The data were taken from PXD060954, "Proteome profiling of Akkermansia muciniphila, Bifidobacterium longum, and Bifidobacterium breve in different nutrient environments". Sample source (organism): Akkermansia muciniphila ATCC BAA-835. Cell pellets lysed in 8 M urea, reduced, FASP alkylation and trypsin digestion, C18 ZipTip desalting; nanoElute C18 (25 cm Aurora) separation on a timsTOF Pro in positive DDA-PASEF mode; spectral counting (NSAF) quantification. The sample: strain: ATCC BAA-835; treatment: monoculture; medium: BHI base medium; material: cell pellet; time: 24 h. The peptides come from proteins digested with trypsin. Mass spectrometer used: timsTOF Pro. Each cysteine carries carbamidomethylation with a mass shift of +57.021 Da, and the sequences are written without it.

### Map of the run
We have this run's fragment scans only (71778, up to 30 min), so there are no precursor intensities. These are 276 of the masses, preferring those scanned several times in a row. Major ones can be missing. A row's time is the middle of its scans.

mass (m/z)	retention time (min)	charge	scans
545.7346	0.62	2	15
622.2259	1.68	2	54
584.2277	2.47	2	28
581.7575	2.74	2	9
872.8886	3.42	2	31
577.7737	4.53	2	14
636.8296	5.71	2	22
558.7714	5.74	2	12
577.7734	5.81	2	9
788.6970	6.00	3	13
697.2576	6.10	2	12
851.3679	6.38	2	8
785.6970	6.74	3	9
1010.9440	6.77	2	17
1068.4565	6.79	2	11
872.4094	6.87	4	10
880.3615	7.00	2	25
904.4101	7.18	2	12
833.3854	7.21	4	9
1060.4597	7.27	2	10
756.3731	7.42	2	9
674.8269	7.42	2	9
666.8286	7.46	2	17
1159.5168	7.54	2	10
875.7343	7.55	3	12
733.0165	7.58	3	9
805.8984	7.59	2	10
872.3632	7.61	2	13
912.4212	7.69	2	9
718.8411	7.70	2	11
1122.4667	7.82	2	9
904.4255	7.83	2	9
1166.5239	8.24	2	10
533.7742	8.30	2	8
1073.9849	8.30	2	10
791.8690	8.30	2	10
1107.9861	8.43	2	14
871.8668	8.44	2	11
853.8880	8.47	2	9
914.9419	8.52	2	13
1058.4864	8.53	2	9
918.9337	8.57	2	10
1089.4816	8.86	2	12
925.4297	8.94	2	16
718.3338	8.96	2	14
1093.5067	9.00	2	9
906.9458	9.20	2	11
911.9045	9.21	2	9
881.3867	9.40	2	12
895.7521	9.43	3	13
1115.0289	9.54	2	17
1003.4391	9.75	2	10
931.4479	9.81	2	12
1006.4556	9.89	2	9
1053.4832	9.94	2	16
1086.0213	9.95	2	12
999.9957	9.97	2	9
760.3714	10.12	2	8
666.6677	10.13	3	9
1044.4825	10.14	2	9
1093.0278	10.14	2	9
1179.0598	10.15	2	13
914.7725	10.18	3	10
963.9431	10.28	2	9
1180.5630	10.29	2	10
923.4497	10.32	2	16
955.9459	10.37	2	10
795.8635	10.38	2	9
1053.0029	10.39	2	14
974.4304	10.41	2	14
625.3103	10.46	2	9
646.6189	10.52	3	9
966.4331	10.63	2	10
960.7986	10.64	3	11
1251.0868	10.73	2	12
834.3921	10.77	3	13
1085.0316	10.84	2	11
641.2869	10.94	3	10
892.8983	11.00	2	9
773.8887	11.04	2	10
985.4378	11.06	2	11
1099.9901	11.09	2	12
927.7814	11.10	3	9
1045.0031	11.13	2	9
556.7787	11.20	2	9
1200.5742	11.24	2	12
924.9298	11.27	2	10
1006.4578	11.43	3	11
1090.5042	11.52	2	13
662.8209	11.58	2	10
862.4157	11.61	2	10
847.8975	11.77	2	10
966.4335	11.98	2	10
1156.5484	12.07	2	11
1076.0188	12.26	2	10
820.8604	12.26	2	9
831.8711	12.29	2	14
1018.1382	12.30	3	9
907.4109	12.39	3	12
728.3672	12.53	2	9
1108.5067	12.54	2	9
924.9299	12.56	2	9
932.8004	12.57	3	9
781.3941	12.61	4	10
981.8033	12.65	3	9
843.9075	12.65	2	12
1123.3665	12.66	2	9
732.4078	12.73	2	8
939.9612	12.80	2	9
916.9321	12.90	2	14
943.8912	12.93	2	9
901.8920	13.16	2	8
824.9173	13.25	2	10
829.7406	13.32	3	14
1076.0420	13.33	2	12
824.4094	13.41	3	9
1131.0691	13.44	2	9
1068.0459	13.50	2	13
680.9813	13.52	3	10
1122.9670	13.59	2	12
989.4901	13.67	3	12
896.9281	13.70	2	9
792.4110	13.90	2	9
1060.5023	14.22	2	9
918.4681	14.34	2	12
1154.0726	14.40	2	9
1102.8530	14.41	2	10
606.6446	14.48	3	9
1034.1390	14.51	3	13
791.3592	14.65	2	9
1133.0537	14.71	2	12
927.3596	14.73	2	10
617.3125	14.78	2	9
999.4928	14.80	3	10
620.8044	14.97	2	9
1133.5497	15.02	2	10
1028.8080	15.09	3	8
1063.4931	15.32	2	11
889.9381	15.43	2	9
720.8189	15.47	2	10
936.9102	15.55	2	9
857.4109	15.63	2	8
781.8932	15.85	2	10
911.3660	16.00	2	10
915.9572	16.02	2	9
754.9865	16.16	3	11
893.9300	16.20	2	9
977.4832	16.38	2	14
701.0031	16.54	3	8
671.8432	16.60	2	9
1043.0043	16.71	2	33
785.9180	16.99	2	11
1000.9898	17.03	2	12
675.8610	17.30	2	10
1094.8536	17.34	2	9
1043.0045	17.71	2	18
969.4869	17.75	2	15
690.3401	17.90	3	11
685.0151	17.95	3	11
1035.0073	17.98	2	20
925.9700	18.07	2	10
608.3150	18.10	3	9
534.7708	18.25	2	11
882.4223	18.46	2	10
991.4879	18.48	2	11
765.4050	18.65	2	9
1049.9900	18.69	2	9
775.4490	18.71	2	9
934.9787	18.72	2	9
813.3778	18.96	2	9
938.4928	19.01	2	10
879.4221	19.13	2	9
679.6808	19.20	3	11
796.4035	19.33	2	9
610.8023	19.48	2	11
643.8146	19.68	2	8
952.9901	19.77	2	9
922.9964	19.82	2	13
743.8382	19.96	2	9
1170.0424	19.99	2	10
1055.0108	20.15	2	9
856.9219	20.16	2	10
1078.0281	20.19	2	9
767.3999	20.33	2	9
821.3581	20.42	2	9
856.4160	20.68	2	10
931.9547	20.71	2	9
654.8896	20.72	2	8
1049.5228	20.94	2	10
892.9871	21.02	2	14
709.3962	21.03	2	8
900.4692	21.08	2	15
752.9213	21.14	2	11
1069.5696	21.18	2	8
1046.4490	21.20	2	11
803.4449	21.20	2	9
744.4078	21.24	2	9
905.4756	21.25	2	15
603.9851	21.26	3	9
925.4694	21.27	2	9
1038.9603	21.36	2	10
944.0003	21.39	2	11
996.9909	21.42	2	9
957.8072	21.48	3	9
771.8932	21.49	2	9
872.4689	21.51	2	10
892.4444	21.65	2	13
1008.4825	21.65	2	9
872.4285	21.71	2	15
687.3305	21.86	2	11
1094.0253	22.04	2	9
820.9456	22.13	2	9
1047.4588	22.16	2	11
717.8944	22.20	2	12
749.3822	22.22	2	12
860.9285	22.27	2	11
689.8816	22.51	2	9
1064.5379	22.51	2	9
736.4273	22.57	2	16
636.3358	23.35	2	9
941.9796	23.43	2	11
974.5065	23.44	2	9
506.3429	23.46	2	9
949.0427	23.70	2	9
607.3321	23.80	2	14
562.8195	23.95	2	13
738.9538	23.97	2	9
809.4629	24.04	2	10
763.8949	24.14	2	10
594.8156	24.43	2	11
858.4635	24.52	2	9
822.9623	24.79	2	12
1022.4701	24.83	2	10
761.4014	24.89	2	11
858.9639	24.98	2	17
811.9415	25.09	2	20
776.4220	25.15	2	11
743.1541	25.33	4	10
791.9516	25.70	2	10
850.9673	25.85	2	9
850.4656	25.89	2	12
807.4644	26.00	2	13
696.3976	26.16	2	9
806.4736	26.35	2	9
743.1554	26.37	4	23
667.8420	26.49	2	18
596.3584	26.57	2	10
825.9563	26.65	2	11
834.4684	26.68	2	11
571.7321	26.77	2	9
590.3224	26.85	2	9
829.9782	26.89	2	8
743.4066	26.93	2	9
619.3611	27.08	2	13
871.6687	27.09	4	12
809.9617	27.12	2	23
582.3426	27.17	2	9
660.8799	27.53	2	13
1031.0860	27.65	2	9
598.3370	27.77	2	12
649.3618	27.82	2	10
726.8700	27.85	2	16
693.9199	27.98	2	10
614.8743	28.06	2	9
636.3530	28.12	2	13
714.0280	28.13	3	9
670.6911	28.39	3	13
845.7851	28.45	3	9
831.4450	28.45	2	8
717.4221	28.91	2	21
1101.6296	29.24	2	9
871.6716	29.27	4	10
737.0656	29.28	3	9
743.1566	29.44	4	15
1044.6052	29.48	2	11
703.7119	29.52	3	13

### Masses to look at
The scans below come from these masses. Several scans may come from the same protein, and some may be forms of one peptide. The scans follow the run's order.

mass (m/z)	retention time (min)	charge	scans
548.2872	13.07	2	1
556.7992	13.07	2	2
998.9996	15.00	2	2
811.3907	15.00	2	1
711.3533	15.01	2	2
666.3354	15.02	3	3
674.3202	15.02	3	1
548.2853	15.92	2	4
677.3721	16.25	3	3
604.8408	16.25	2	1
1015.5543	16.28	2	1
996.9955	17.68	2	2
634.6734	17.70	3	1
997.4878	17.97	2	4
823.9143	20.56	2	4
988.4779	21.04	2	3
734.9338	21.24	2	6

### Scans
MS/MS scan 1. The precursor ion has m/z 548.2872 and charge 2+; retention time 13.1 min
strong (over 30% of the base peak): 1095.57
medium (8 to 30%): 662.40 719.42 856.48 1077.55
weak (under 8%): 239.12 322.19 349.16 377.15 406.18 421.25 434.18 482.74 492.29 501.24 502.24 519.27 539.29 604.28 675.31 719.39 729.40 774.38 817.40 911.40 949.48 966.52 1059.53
ID: (pyro)-QQHGLGAVFR - 0.99
Interpreted peaks:
y(2): 322.19
y(3): 421.25
y(4): 492.29
y(6): 662.40
y(7): 719.42
y(8): 856.48
b(3): 377.15
b(4): 434.18
b(6): 604.28
b(7): 675.31
b(8): 774.38
a(3): 349.16
a(4): 406.18
p-H2O^2: 539.29
p: 1095.57

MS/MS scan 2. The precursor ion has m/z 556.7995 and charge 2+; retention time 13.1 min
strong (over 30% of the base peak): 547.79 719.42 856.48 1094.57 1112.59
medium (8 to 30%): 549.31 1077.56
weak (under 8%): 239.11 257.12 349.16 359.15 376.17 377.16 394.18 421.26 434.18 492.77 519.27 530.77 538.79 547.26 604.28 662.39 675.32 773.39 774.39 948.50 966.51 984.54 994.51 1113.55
Compared with scan 1, this peptide measures about 17.02 Da heavier. Recurring here: that scan's y(3), y(6), y(7) and y(8). Moved by the same mass: scan 1's b(3) to 394.18.
ID: QQHGLGAVFR - 0.99
Interpreted peaks:
y(3): 421.26
y(5): 549.31
y(6): 662.39
y(7): 719.42
y(8): 856.48
y(9): 984.54
y(9)^2: 492.77
b(2): 257.12
b(3): 394.18
b(2)-H2O: 239.11
b(3)-H2O: 376.17
b(3)-NH3: 377.16
b(4)-NH3: 434.18
b(5)-NH3: 547.26
b(6)-NH3: 604.28
b(7)-NH3: 675.32
b(8)-NH3: 774.39
p-H2O^2: 547.79
p: 1112.59

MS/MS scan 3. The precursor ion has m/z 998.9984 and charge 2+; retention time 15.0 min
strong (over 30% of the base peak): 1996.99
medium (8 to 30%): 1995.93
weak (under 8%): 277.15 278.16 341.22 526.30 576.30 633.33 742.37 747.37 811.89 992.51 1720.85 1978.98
ID: YLVEAGGSDLHLSEGQPPK - 0.90
Interpreted peaks:
y(3): 341.22
y(5): 526.30
y(7): 742.37
y(9): 992.51
y(17): 1720.85
b(2): 277.15
b(5): 576.30
b(6): 633.33
p: 1996.99

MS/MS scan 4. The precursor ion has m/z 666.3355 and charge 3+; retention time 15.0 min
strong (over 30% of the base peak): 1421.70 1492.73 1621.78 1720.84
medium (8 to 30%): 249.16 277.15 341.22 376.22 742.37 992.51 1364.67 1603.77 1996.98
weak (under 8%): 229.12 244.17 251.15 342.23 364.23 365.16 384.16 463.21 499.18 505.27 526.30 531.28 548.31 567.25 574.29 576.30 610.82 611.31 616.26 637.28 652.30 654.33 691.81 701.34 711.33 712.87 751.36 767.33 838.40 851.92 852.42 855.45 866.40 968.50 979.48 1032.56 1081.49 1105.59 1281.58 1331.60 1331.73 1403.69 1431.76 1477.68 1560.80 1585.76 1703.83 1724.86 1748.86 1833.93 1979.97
The same neutral mass as scan 3, in a different charge state and at about the same time. Recurring here: that scan's b(2), b(5), y(3), y(5), y(7), y(9) and y(17).
ID: YLVEAGGSDLHLSEGQPPK - 0.99
Interpreted peaks:
y(2): 244.17
y(3): 341.22
y(5): 526.30
y(7): 742.37
y(8): 855.45
y(9): 992.51
y(10): 1105.59
y(11)^2: 610.82
y(12)^2: 654.33
y(13): 1364.67
y(14): 1421.70
y(15): 1492.73
y(16): 1621.78
y(17): 1720.84
y(17)^3: 574.29
y(18): 1833.93
b(2): 277.15
b(3): 376.22
b(4): 505.27
b(5): 576.30
y(14)-H2O: 1403.69
y(16)-H2O: 1603.77
y(17)-NH3: 1703.83
y(17)-H2O^2: 851.92
y(17)-NH3^2: 852.42
a(2): 249.16
a(5): 548.31
p: 1996.98
int VE: 229.12
int LHL: 364.23
Likely co-fragmented peptide: SCGMEGTQLPSTTAFRPR, 3+, precursor 665.98. Ions: y(9) 1032.56, y(13) 1431.76, y(14) 1560.80, y(16) 1748.86

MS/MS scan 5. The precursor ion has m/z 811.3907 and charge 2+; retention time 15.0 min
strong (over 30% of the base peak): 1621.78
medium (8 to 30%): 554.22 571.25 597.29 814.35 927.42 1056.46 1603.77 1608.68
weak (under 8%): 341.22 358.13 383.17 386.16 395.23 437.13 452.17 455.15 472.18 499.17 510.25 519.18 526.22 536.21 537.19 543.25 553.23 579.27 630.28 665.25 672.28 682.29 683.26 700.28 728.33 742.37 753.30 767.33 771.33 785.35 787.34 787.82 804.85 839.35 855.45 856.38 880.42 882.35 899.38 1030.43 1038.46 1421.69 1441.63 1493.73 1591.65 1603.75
Relative to scan 4, this peptide measures about 375.22 Da lighter. Recurring here: that scan's y(3), y(7), y(8) and y(14).
ID: EAGGSDLHLSEGQPPK - 0.75
Interpreted peaks:
y(3): 341.22
y(7): 742.37
y(8): 855.45
y(14): 1421.69
b(7): 630.28
b(8): 767.33
b(9): 880.42
b(6)-H2O: 499.17
p: 1621.78

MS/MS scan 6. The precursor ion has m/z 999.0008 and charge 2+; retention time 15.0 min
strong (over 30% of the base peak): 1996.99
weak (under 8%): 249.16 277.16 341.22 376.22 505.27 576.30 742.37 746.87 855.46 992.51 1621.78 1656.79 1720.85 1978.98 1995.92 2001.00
The same neutral mass as scan 4, in a different charge state and at about the same time. The peaks in common include scan 4's b(4), b(5), y(3), y(7), y(8), y(9), y(16) and y(17).
ID: YLVEAGGSDLHLSEGQPPK - 0.90
Interpreted peaks:
y(3): 341.22
y(7): 742.37
y(8): 855.46
y(9): 992.51
y(15)^2: 746.87
y(16): 1621.78
y(17): 1720.85
b(2): 277.16
b(3): 376.22
b(4): 505.27
b(5): 576.30
b(16): 1656.79
a(2): 249.16
p: 1996.99

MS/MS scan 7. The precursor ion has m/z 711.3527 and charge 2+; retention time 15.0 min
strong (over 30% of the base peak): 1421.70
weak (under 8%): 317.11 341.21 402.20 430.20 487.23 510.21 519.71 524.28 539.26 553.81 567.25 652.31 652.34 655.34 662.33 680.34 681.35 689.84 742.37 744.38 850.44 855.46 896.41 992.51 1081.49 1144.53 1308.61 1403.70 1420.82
Against scan 3, the neutral mass is about 575.29 Da lighter. The peaks in common include that scan's y(3), y(7) and y(9).
ID: GGSDLHLSEGQPPK - 0.99
Interpreted peaks:
y(3): 341.21
y(6): 655.34
y(7): 742.37
y(8): 855.46
y(9): 992.51
b(4): 317.11
b(5): 430.20
b(6): 567.25
b(7): 680.34
b(9): 896.41
b(11): 1081.49
b(7)-H2O: 662.33
a(5): 402.20
a(6): 539.26
p: 1421.70

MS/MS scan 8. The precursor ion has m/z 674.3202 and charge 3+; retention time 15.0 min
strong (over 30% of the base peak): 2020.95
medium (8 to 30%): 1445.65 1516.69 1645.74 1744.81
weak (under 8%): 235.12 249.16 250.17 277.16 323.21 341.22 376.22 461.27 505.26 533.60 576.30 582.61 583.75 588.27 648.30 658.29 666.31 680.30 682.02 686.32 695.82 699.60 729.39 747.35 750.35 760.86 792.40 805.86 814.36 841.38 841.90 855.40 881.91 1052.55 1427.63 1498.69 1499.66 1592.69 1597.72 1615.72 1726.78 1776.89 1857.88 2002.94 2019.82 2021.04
ID: YLVEAGGSDLHLSEGQPPK + an aluminium ion in place of three protons (+23.958 Da) (site open) - 0.40
Interpreted peaks:
y(3): 341.22
y(12)^2: 666.31
y(14): 1445.65
y(15): 1516.69
y(16): 1645.74
y(17): 1744.81
y(18): 1857.88
b(2): 277.16
b(3): 376.22
b(4): 505.26
b(5): 576.30
b(11)^2: 583.75
y(3)-H2O: 323.21
y(14)-H2O: 1427.63
y(15)-H2O: 1498.69
y(15)-NH3: 1499.66
y(16)-H2O^2: 814.36
y(17)-H2O: 1726.78
a(2): 249.16
p: 2020.95

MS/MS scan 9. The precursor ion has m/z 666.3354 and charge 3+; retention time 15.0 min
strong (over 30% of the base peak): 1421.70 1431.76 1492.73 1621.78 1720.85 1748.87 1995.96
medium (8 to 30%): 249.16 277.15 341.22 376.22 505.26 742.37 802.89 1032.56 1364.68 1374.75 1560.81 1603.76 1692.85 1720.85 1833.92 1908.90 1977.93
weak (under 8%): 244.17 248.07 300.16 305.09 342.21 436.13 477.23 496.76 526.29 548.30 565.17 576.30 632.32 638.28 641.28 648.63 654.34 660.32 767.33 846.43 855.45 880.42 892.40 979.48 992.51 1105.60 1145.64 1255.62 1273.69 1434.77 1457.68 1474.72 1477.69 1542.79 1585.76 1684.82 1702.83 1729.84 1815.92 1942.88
The same precursor as scan 4 and at about the same time. Recurring here: that scan's y(10), y(12)^2, y(13), y(14), y(15), y(16), y(17) and y(18).
ID: YLVEAGGSDLHLSEGQPPK - 0.99
Interpreted peaks:
y(2): 244.17
y(3): 341.22
y(5): 526.29
y(7): 742.37
y(8): 855.45
y(9): 992.51
y(9)^2: 496.76
y(10): 1105.60
y(12)^2: 654.34
y(13): 1364.68
y(14): 1421.70
y(15): 1492.73
y(16): 1621.78
y(17): 1720.85
y(18): 1833.92
b(2): 277.15
b(3): 376.22
b(4): 505.26
b(5): 576.30
b(9): 892.40
b(12): 1255.62
y(15)-H2O: 1474.72
y(16)-H2O: 1603.76
y(16)-NH3^2: 802.89
y(17)-H2O: 1702.83
y(18)-H2O: 1815.92
a(2): 249.16
a(5): 548.30
p-H2O^3: 660.32
int VEA: 300.16
Likely co-fragmented peptide: SCGMEGTQLPSTTAFRPR, 3+, precursor 665.98. Ions: b(2) 248.07, b(3) 305.09, b(5) 565.17, y(9) 1032.56, y(10) 1145.64, y(11) 1273.69, y(12) 1374.75, y(13) 1431.76, y(14) 1560.81, y(16) 1748.87, y(17) 1908.90

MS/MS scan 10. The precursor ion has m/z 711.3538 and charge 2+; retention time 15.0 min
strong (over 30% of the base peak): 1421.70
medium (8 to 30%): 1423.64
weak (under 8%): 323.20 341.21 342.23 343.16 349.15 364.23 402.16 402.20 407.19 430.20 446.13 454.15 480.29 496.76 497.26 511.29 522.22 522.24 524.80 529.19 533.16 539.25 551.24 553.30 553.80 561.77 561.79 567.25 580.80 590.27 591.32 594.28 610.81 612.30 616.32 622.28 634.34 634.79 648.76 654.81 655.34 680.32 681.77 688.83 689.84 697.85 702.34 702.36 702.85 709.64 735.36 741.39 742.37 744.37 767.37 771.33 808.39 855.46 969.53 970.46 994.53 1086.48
Same precursor as scan 7 and at about the same time. Shared peaks include scan 7's b(5), b(6), b(7), y(3), y(6), y(7) and y(8).
ID: GGSDLHLSEGQPPK - 0.99
Interpreted peaks:
y(3): 341.21
y(6): 655.34
y(7): 742.37
y(8): 855.46
y(9)^2: 496.76
y(10)^2: 553.30
y(11)^2: 610.81
b(5): 430.20
b(6): 567.25
b(7): 680.32
b(8): 767.37
y(3)-H2O: 323.20
a(6): 539.25
p-H2O^2: 702.36
p-NH3^2: 702.85
p: 1421.70
y(9)^2 M+1: 497.26
y(10)^2 M+1: 553.80

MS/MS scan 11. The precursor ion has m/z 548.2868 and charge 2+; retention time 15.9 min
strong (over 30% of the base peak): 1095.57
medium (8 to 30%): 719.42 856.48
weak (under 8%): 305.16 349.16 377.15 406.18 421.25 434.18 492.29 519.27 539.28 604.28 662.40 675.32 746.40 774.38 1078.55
The same precursor as scan 1, but 3 min later. The peaks in common include scan 1's b(6), b(7), b(8), y(3), y(4), y(6), y(7) and y(8).
ID: (pyro)-QQHGLGAVFR - 0.99
Interpreted peaks:
y(3): 421.25
y(4): 492.29
y(6): 662.40
y(7): 719.42
y(8): 856.48
b(3): 377.15
b(4): 434.18
b(6): 604.28
b(7): 675.32
b(8): 774.38
y(2)-NH3: 305.16
a(3): 349.16
a(4): 406.18
a(8): 746.40
p-H2O^2: 539.28
p: 1095.57

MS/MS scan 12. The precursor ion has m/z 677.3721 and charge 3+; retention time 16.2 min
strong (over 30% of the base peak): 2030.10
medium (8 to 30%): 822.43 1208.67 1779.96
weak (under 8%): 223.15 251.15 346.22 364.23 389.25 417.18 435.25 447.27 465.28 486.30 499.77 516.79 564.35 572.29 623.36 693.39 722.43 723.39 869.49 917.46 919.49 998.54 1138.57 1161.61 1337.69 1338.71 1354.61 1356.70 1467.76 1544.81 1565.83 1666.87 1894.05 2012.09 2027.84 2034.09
ID: HIITVEEPIEFVHPNKK - 0.99
Interpreted peaks:
y(3): 389.25
y(4): 486.30
y(5): 623.36
y(6): 722.43
y(7): 869.49
y(7)^2: 435.25
y(8): 998.54
y(8)^2: 499.77
y(10): 1208.67
y(13): 1565.83
y(14): 1666.87
y(15): 1779.96
b(2): 251.15
b(3): 364.23
b(4): 465.28
b(5): 564.35
b(6): 693.39
b(7): 822.43
b(8): 919.49
b(9)^2: 516.79
b(10): 1161.61
b(13): 1544.81
b(3)-H2O: 346.22
b(4)-H2O: 447.27
a(2): 223.15
p: 2030.10

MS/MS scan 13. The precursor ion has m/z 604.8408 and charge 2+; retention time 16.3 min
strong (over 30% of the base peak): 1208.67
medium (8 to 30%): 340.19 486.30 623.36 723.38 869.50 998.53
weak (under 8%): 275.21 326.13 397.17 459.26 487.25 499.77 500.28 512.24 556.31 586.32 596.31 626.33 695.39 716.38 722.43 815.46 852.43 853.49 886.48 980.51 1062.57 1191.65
Against scan 12, this peptide measures about 821.43 Da lighter. Shared peaks include that scan's y(4), y(5), y(6), y(7), y(8) and y(8)^2. Moved by the same mass: that scan's b(10) to 340.19 (b(3) here), b(13) to 723.38 (b(6) here).
ID: PIEFVHPNKK - 0.99
Interpreted peaks:
y(2): 275.21
y(4): 486.30
y(5): 623.36
y(6): 722.43
y(7): 869.50
y(8): 998.53
y(8)^2: 499.77
y(9)^2: 556.31
b(3): 340.19
b(4): 487.25
b(5): 586.32
b(6): 723.38
b(9): 1062.57
y(8)-H2O: 980.51
a(4): 459.26
a(6): 695.39
p: 1208.67

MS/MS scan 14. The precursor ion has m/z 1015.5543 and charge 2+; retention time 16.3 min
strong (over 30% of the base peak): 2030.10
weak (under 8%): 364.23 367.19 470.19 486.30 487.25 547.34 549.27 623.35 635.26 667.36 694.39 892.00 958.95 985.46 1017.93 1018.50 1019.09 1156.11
Same neutral mass as scan 12, at another charge and at about the same time. Shared peaks include that scan's b(3), y(4) and y(5).
ID: HIITVEEPIEFVHPNKK - 0.60
Interpreted peaks:
y(4): 486.30
y(5): 623.35
b(3): 364.23
p: 2030.10

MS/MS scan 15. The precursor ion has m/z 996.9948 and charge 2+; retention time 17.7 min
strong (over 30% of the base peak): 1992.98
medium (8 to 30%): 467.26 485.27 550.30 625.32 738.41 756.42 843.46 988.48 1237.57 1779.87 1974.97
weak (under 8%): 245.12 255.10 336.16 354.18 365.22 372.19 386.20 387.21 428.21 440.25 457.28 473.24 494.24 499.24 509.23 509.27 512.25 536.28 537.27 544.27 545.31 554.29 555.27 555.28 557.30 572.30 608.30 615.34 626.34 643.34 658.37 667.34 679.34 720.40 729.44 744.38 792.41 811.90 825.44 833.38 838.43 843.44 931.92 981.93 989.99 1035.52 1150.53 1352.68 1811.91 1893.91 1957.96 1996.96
ID: VNGTISAISDENLEGQAFK - 0.99
Interpreted peaks:
y(3): 365.22
y(5): 550.30
y(6): 679.34
y(7): 792.41
y(9): 1035.52
y(10): 1150.53
y(11): 1237.57
y(17): 1779.87
y(18): 1893.91
b(4): 372.19
b(5): 485.27
b(6): 572.30
b(7): 643.34
b(8): 756.42
b(9): 843.46
b(4)-H2O: 354.18
b(5)-H2O: 467.26
b(6)-H2O: 554.29
b(6)-NH3: 555.28
b(7)-H2O: 625.32
b(8)-H2O: 738.41
b(9)-H2O: 825.44
a(5): 457.28
a(7): 615.34
p-NH3^2: 988.48
p: 1992.98
int NGTI: 386.20
int LEGQ: 428.21

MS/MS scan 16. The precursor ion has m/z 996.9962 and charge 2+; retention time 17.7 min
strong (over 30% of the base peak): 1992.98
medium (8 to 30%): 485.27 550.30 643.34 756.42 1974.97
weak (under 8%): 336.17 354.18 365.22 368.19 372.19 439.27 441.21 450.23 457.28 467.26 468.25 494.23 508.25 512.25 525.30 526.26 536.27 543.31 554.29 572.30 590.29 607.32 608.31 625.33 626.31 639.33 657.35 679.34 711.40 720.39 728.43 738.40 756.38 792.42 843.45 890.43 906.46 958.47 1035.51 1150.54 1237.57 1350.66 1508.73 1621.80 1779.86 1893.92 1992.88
Same precursor as scan 15 and at about the same time. Shared peaks include scan 15's y(5), y(6), y(7), y(9), y(10), y(11), y(17) and y(18).
ID: VNGTISAISDENLEGQAFK - 0.99
Interpreted peaks:
y(3): 365.22
y(5): 550.30
y(6): 679.34
y(7): 792.42
y(8): 906.46
y(9): 1035.51
y(10): 1150.54
y(11): 1237.57
y(12): 1350.66
y(14): 1508.73
y(15): 1621.80
y(17): 1779.86
y(17)^2: 890.43
y(18): 1893.92
b(4): 372.19
b(5): 485.27
b(6): 572.30
b(7): 643.34
b(8): 756.42
b(9): 843.45
b(10): 958.47
b(4)-H2O: 354.18
b(5)-H2O: 467.26
b(5)-NH3: 468.25
b(6)-H2O: 554.29
b(7)-H2O: 625.33
b(7)-NH3: 626.31
b(8)-H2O: 738.40
a(5): 457.28
a(8): 728.43
p: 1992.98

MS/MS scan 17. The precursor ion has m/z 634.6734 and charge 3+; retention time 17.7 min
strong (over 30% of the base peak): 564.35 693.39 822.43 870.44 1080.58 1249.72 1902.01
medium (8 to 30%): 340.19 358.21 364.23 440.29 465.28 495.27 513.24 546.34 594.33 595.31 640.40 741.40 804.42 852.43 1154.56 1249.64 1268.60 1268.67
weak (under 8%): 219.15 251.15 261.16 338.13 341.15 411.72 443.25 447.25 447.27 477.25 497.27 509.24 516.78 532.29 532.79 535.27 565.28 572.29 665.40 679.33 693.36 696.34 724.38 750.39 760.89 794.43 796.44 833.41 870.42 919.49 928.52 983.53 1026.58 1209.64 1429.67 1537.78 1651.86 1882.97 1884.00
Compared with scan 12, the neutral mass is about 128.10 Da lighter. Shared peaks include scan 12's b(2), b(3), b(4), b(5), b(6), b(7), b(8) and b(9)^2. Moved by the same mass: that scan's y(3) to 261.16 (y(2) here), y(4) to 358.21 (y(3) here), y(5) to 495.27 (y(4) here), y(6) to 594.33 (y(5) here), y(7) to 741.40 (y(6) here).
ID: HIITVEEPIEFVHPNK - 0.99
Interpreted peaks:
y(2): 261.16
y(3): 358.21
y(4): 495.27
y(5): 594.33
y(6): 741.40
y(7): 870.44
y(8): 983.53
y(9): 1080.58
y(10): 1209.64
y(14): 1651.86
b(2): 251.15
b(3): 364.23
b(4): 465.28
b(5): 564.35
b(6): 693.39
b(7): 822.43
b(7)^2: 411.72
b(8): 919.49
b(9)^2: 516.78
y(4)-H2O: 477.25
y(6)-NH3: 724.38
y(7)-H2O: 852.43
y(13)-H2O^2: 760.89
b(4)-H2O: 447.27
b(5)-H2O: 546.34
b(7)-H2O: 804.42
a(6): 665.40
p: 1902.01
int EPI: 340.19
int ITVE: 443.25
int EFVH: 513.24

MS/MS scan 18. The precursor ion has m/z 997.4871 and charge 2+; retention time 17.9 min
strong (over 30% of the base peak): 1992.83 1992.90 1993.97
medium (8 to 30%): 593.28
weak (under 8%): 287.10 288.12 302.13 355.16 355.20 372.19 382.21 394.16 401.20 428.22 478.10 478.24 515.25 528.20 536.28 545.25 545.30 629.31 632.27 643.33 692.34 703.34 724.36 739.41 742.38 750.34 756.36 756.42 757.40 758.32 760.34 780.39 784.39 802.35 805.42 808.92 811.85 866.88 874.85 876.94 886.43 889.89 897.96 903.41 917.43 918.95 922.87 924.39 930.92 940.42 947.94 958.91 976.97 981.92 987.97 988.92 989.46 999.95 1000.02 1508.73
ID: no confident match

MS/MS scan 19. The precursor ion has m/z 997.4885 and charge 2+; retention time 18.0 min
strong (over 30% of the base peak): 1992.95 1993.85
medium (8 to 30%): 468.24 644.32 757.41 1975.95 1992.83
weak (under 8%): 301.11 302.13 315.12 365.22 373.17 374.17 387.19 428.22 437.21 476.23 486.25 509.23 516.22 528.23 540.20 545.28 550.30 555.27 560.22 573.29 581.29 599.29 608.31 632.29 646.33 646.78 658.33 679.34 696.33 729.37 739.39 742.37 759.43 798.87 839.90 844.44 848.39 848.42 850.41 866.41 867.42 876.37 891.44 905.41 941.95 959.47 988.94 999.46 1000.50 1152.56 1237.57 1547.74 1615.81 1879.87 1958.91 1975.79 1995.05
Against scan 16, this peptide measures about 0.98 Da heavier. Shared peaks include scan 16's y(3), y(5), y(6) and y(11). Shifted by that mass: scan 16's b(4) to 373.17, b(5) to 486.25, b(6) to 573.29, b(7) to 644.32, b(8) to 757.41.
ID: VN(deam)GTISAISDENLEGQAFK - 0.95
Interpreted peaks:
y(3): 365.22
y(5): 550.30
y(6): 679.34
y(11): 1237.57
b(4): 373.17
b(5): 486.25
b(6): 573.29
b(7): 644.32
b(8): 757.41
b(9): 844.44
b(10): 959.47
b(5)-H2O: 468.24
b(6)-H2O: 555.27
b(8)-H2O: 739.39

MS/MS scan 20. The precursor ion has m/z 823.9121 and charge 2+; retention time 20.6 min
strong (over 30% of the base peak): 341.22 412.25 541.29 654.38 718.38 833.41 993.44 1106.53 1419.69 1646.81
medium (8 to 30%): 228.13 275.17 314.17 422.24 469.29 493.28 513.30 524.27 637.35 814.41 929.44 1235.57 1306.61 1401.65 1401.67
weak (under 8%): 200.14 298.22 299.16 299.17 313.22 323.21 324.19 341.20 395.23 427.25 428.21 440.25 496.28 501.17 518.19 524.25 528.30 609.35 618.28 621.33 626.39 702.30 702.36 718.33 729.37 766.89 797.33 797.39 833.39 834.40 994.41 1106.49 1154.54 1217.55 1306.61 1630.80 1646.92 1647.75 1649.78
ID: NLLAEICDPQAFQK - 0.99
Interpreted peaks:
y(2): 275.17
y(3): 422.24
y(4): 493.28
y(5): 621.33
y(6): 718.38
y(7): 833.41
y(8): 993.44
y(9): 1106.53
y(10): 1235.57
y(10)^2: 618.28
y(11): 1306.61
y(12): 1419.69
y(13)^2: 766.89
b(2): 228.13
b(3): 341.22
b(4): 412.25
b(5): 541.29
b(6): 654.38
b(7): 814.41
b(8): 929.44
b(10): 1154.54
y(10)-H2O: 1217.55
y(12)-H2O: 1401.67
b(3)-H2O: 323.21
b(3)-NH3: 324.19
b(4)-NH3: 395.23
b(5)-NH3: 524.27
b(6)-NH3: 637.35
b(7)-NH3: 797.39
a(2): 200.14
a(3): 313.22
a(5): 513.30
p: 1646.81
int LAE: 314.17
int LLAE: 427.25
int CDPQ: 501.17
int EICD: 518.19

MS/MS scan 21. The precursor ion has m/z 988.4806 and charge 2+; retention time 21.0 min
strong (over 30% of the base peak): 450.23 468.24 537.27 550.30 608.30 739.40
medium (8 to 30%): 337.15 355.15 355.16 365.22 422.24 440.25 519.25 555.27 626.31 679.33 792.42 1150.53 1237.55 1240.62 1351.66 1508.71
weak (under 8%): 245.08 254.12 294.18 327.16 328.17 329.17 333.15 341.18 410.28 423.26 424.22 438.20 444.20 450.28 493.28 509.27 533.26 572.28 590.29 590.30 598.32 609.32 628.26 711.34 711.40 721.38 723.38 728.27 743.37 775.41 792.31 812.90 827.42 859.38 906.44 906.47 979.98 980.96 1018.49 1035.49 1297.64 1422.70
Against scan 15, the neutral mass is about 17.03 Da lighter. Recurring here: scan 15's y(3), y(5), y(6), y(7), y(10) and y(11). Moved by the same mass: scan 15's b(4) to 355.16, b(5) to 468.24, b(6) to 555.27, b(7) to 626.31, b(8) to 739.40.
ID: VN(-nh3)GTISAISDENLEGQAFK - 0.70
Interpreted peaks:
y(2): 294.18
y(3): 365.22
y(4): 493.28
y(5): 550.30
y(6): 679.33
y(7): 792.42
y(8): 906.47
y(9): 1035.49
y(10): 1150.53
y(11): 1237.55
y(13)^2: 711.34
y(14): 1508.71
b(3): 254.12
b(4): 355.16
b(5): 468.24
b(6): 555.27
b(7): 626.31
b(8): 739.40
b(13): 1297.64
y(5)-NH3: 533.26
y(9)-NH3: 1018.49
b(4)-H2O: 337.15
b(5)-H2O: 450.23
b(6)-H2O: 537.27
b(7)-H2O: 608.30
b(8)-H2O: 721.38
a(5): 440.25
a(7): 598.32
a(8): 711.40
p-NH3^2: 979.98

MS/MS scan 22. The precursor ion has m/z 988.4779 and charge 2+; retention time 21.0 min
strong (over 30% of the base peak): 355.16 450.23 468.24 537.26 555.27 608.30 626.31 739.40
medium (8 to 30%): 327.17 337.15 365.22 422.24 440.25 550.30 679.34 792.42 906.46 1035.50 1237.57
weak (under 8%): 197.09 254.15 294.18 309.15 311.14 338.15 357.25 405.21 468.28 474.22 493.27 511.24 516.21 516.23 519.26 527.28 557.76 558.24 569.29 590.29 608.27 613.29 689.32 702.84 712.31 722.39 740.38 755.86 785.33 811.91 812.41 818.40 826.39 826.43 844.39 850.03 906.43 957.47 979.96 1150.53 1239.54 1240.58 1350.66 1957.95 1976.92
Relative to scan 15, this peptide measures about 17.03 Da lighter. Shared peaks include scan 15's y(3), y(5), y(6), y(7), y(9), y(10) and y(11). Moved by the same mass: scan 15's b(4) to 355.16, b(5) to 468.24, b(6) to 555.27, b(7) to 626.31, b(8) to 739.40.
ID: VN(-nh3)GTISAISDENLEGQAFK - 0.70
Interpreted peaks:
y(2): 294.18
y(3): 365.22
y(4): 493.27
y(5): 550.30
y(6): 679.34
y(7): 792.42
y(8): 906.46
y(9): 1035.50
y(10): 1150.53
y(11): 1237.57
y(12): 1350.66
b(2): 197.09
b(4): 355.16
b(5): 468.24
b(6): 555.27
b(7): 626.31
b(8): 739.40
b(9): 826.43
y(13)-NH3^2: 702.84
b(4)-H2O: 337.15
b(5)-H2O: 450.23
b(6)-H2O: 537.26
b(7)-H2O: 608.30
a(4): 327.17
a(6): 527.28
p-NH3^2: 979.96

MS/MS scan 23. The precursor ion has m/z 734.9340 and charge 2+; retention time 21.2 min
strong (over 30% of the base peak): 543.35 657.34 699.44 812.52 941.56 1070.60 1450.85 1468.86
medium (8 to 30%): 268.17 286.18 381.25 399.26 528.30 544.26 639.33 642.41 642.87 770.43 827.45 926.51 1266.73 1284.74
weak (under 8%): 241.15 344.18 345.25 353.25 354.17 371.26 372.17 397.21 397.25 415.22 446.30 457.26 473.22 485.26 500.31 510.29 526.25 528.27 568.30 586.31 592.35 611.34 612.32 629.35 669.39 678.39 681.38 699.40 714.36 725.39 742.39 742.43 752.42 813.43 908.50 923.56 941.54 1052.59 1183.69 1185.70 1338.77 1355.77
ID: IATLEELGVPTVVK - 0.99
Interpreted peaks:
y(3): 345.25
y(4): 446.30
y(5): 543.35
y(6): 642.41
y(7): 699.44
y(8): 812.52
y(9): 941.56
y(10): 1070.60
y(11): 1183.69
y(11)^2: 592.35
y(12): 1284.74
y(12)^2: 642.87
y(13): 1355.77
y(13)^2: 678.39
b(3): 286.18
b(4): 399.26
b(5): 528.30
b(6): 657.34
b(7): 770.43
b(8): 827.45
b(9): 926.51
y(9)-H2O: 923.56
y(10)-H2O: 1052.59
y(12)-H2O: 1266.73
y(13)-H2O^2: 669.39
b(3)-H2O: 268.17
b(4)-H2O: 381.25
b(5)-H2O: 510.29
b(6)-H2O: 639.33
b(7)-H2O: 752.42
b(9)-H2O: 908.50
a(4): 371.26
a(5): 500.31
a(6): 629.35
a(7): 742.43
p: 1468.86
int TLE: 344.18
int LEE-H2O: 354.17
int LEE: 372.17
int VPTV: 397.25
int ATLE: 415.22
int TLEE: 473.22
int LEEL: 485.26

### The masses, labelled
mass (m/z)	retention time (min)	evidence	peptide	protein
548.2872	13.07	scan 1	(pyro)-QQHGLGAVFR	Twitching motility protein (B2ULW6)
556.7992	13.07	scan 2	QQHGLGAVFR	Twitching motility protein (B2ULW6)
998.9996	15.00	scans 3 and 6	YLVEAGGSDLHLSEGQPPK	Twitching motility protein (B2ULW6)
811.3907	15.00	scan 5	EAGGSDLHLSEGQPPK (uncertain)	Twitching motility protein (B2ULW6), if the peptide is right
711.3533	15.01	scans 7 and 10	GGSDLHLSEGQPPK	Twitching motility protein (B2ULW6)
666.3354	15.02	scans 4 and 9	YLVEAGGSDLHLSEGQPPK	Twitching motility protein (B2ULW6)
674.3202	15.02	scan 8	YLVEAGGSDLHLSEGQPPK with an aluminium ion in place of three protons (+23.958 Da); the site is not settled (only a guess)	Twitching motility protein (B2ULW6), if the peptide is right
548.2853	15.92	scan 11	(pyro)-QQHGLGAVFR	Twitching motility protein (B2ULW6)
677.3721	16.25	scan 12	HIITVEEPIEFVHPNKK	Twitching motility protein (B2ULW6)
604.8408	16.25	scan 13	PIEFVHPNKK	Twitching motility protein (B2ULW6)
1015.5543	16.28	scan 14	HIITVEEPIEFVHPNKK (uncertain)	Twitching motility protein (B2ULW6), if the peptide is right
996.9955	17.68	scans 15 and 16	VNGTISAISDENLEGQAFK	Twitching motility protein (B2ULW6)
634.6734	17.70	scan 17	HIITVEEPIEFVHPNK	Twitching motility protein (B2ULW6)
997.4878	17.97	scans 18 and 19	VN(deam)GTISAISDENLEGQAFK	Twitching motility protein (B2ULW6)
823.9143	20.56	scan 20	NLLAEICDPQAFQK	Twitching motility protein (B2ULW6)
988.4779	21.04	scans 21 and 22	VN(-nh3)GTISAISDENLEGQAFK (uncertain)	Twitching motility protein (B2ULW6), if the peptide is right
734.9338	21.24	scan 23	IATLEELGVPTVVK	Twitching motility protein (B2ULW6)

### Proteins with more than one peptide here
- Scans 1, 2, 3, 4, 6, 7, 9, 10, 11, 12, 13, 15, 16, 17, 19, 20 and 23: 9 peptides of Twitching motility protein (Amuc_0166, B2ULW6). These scans cover residues 10-28, 31-63, 89-98, 104-117 and 155-171 of its 364 residues. Scans 5, 8, 14, 21 and 22 may belong here too.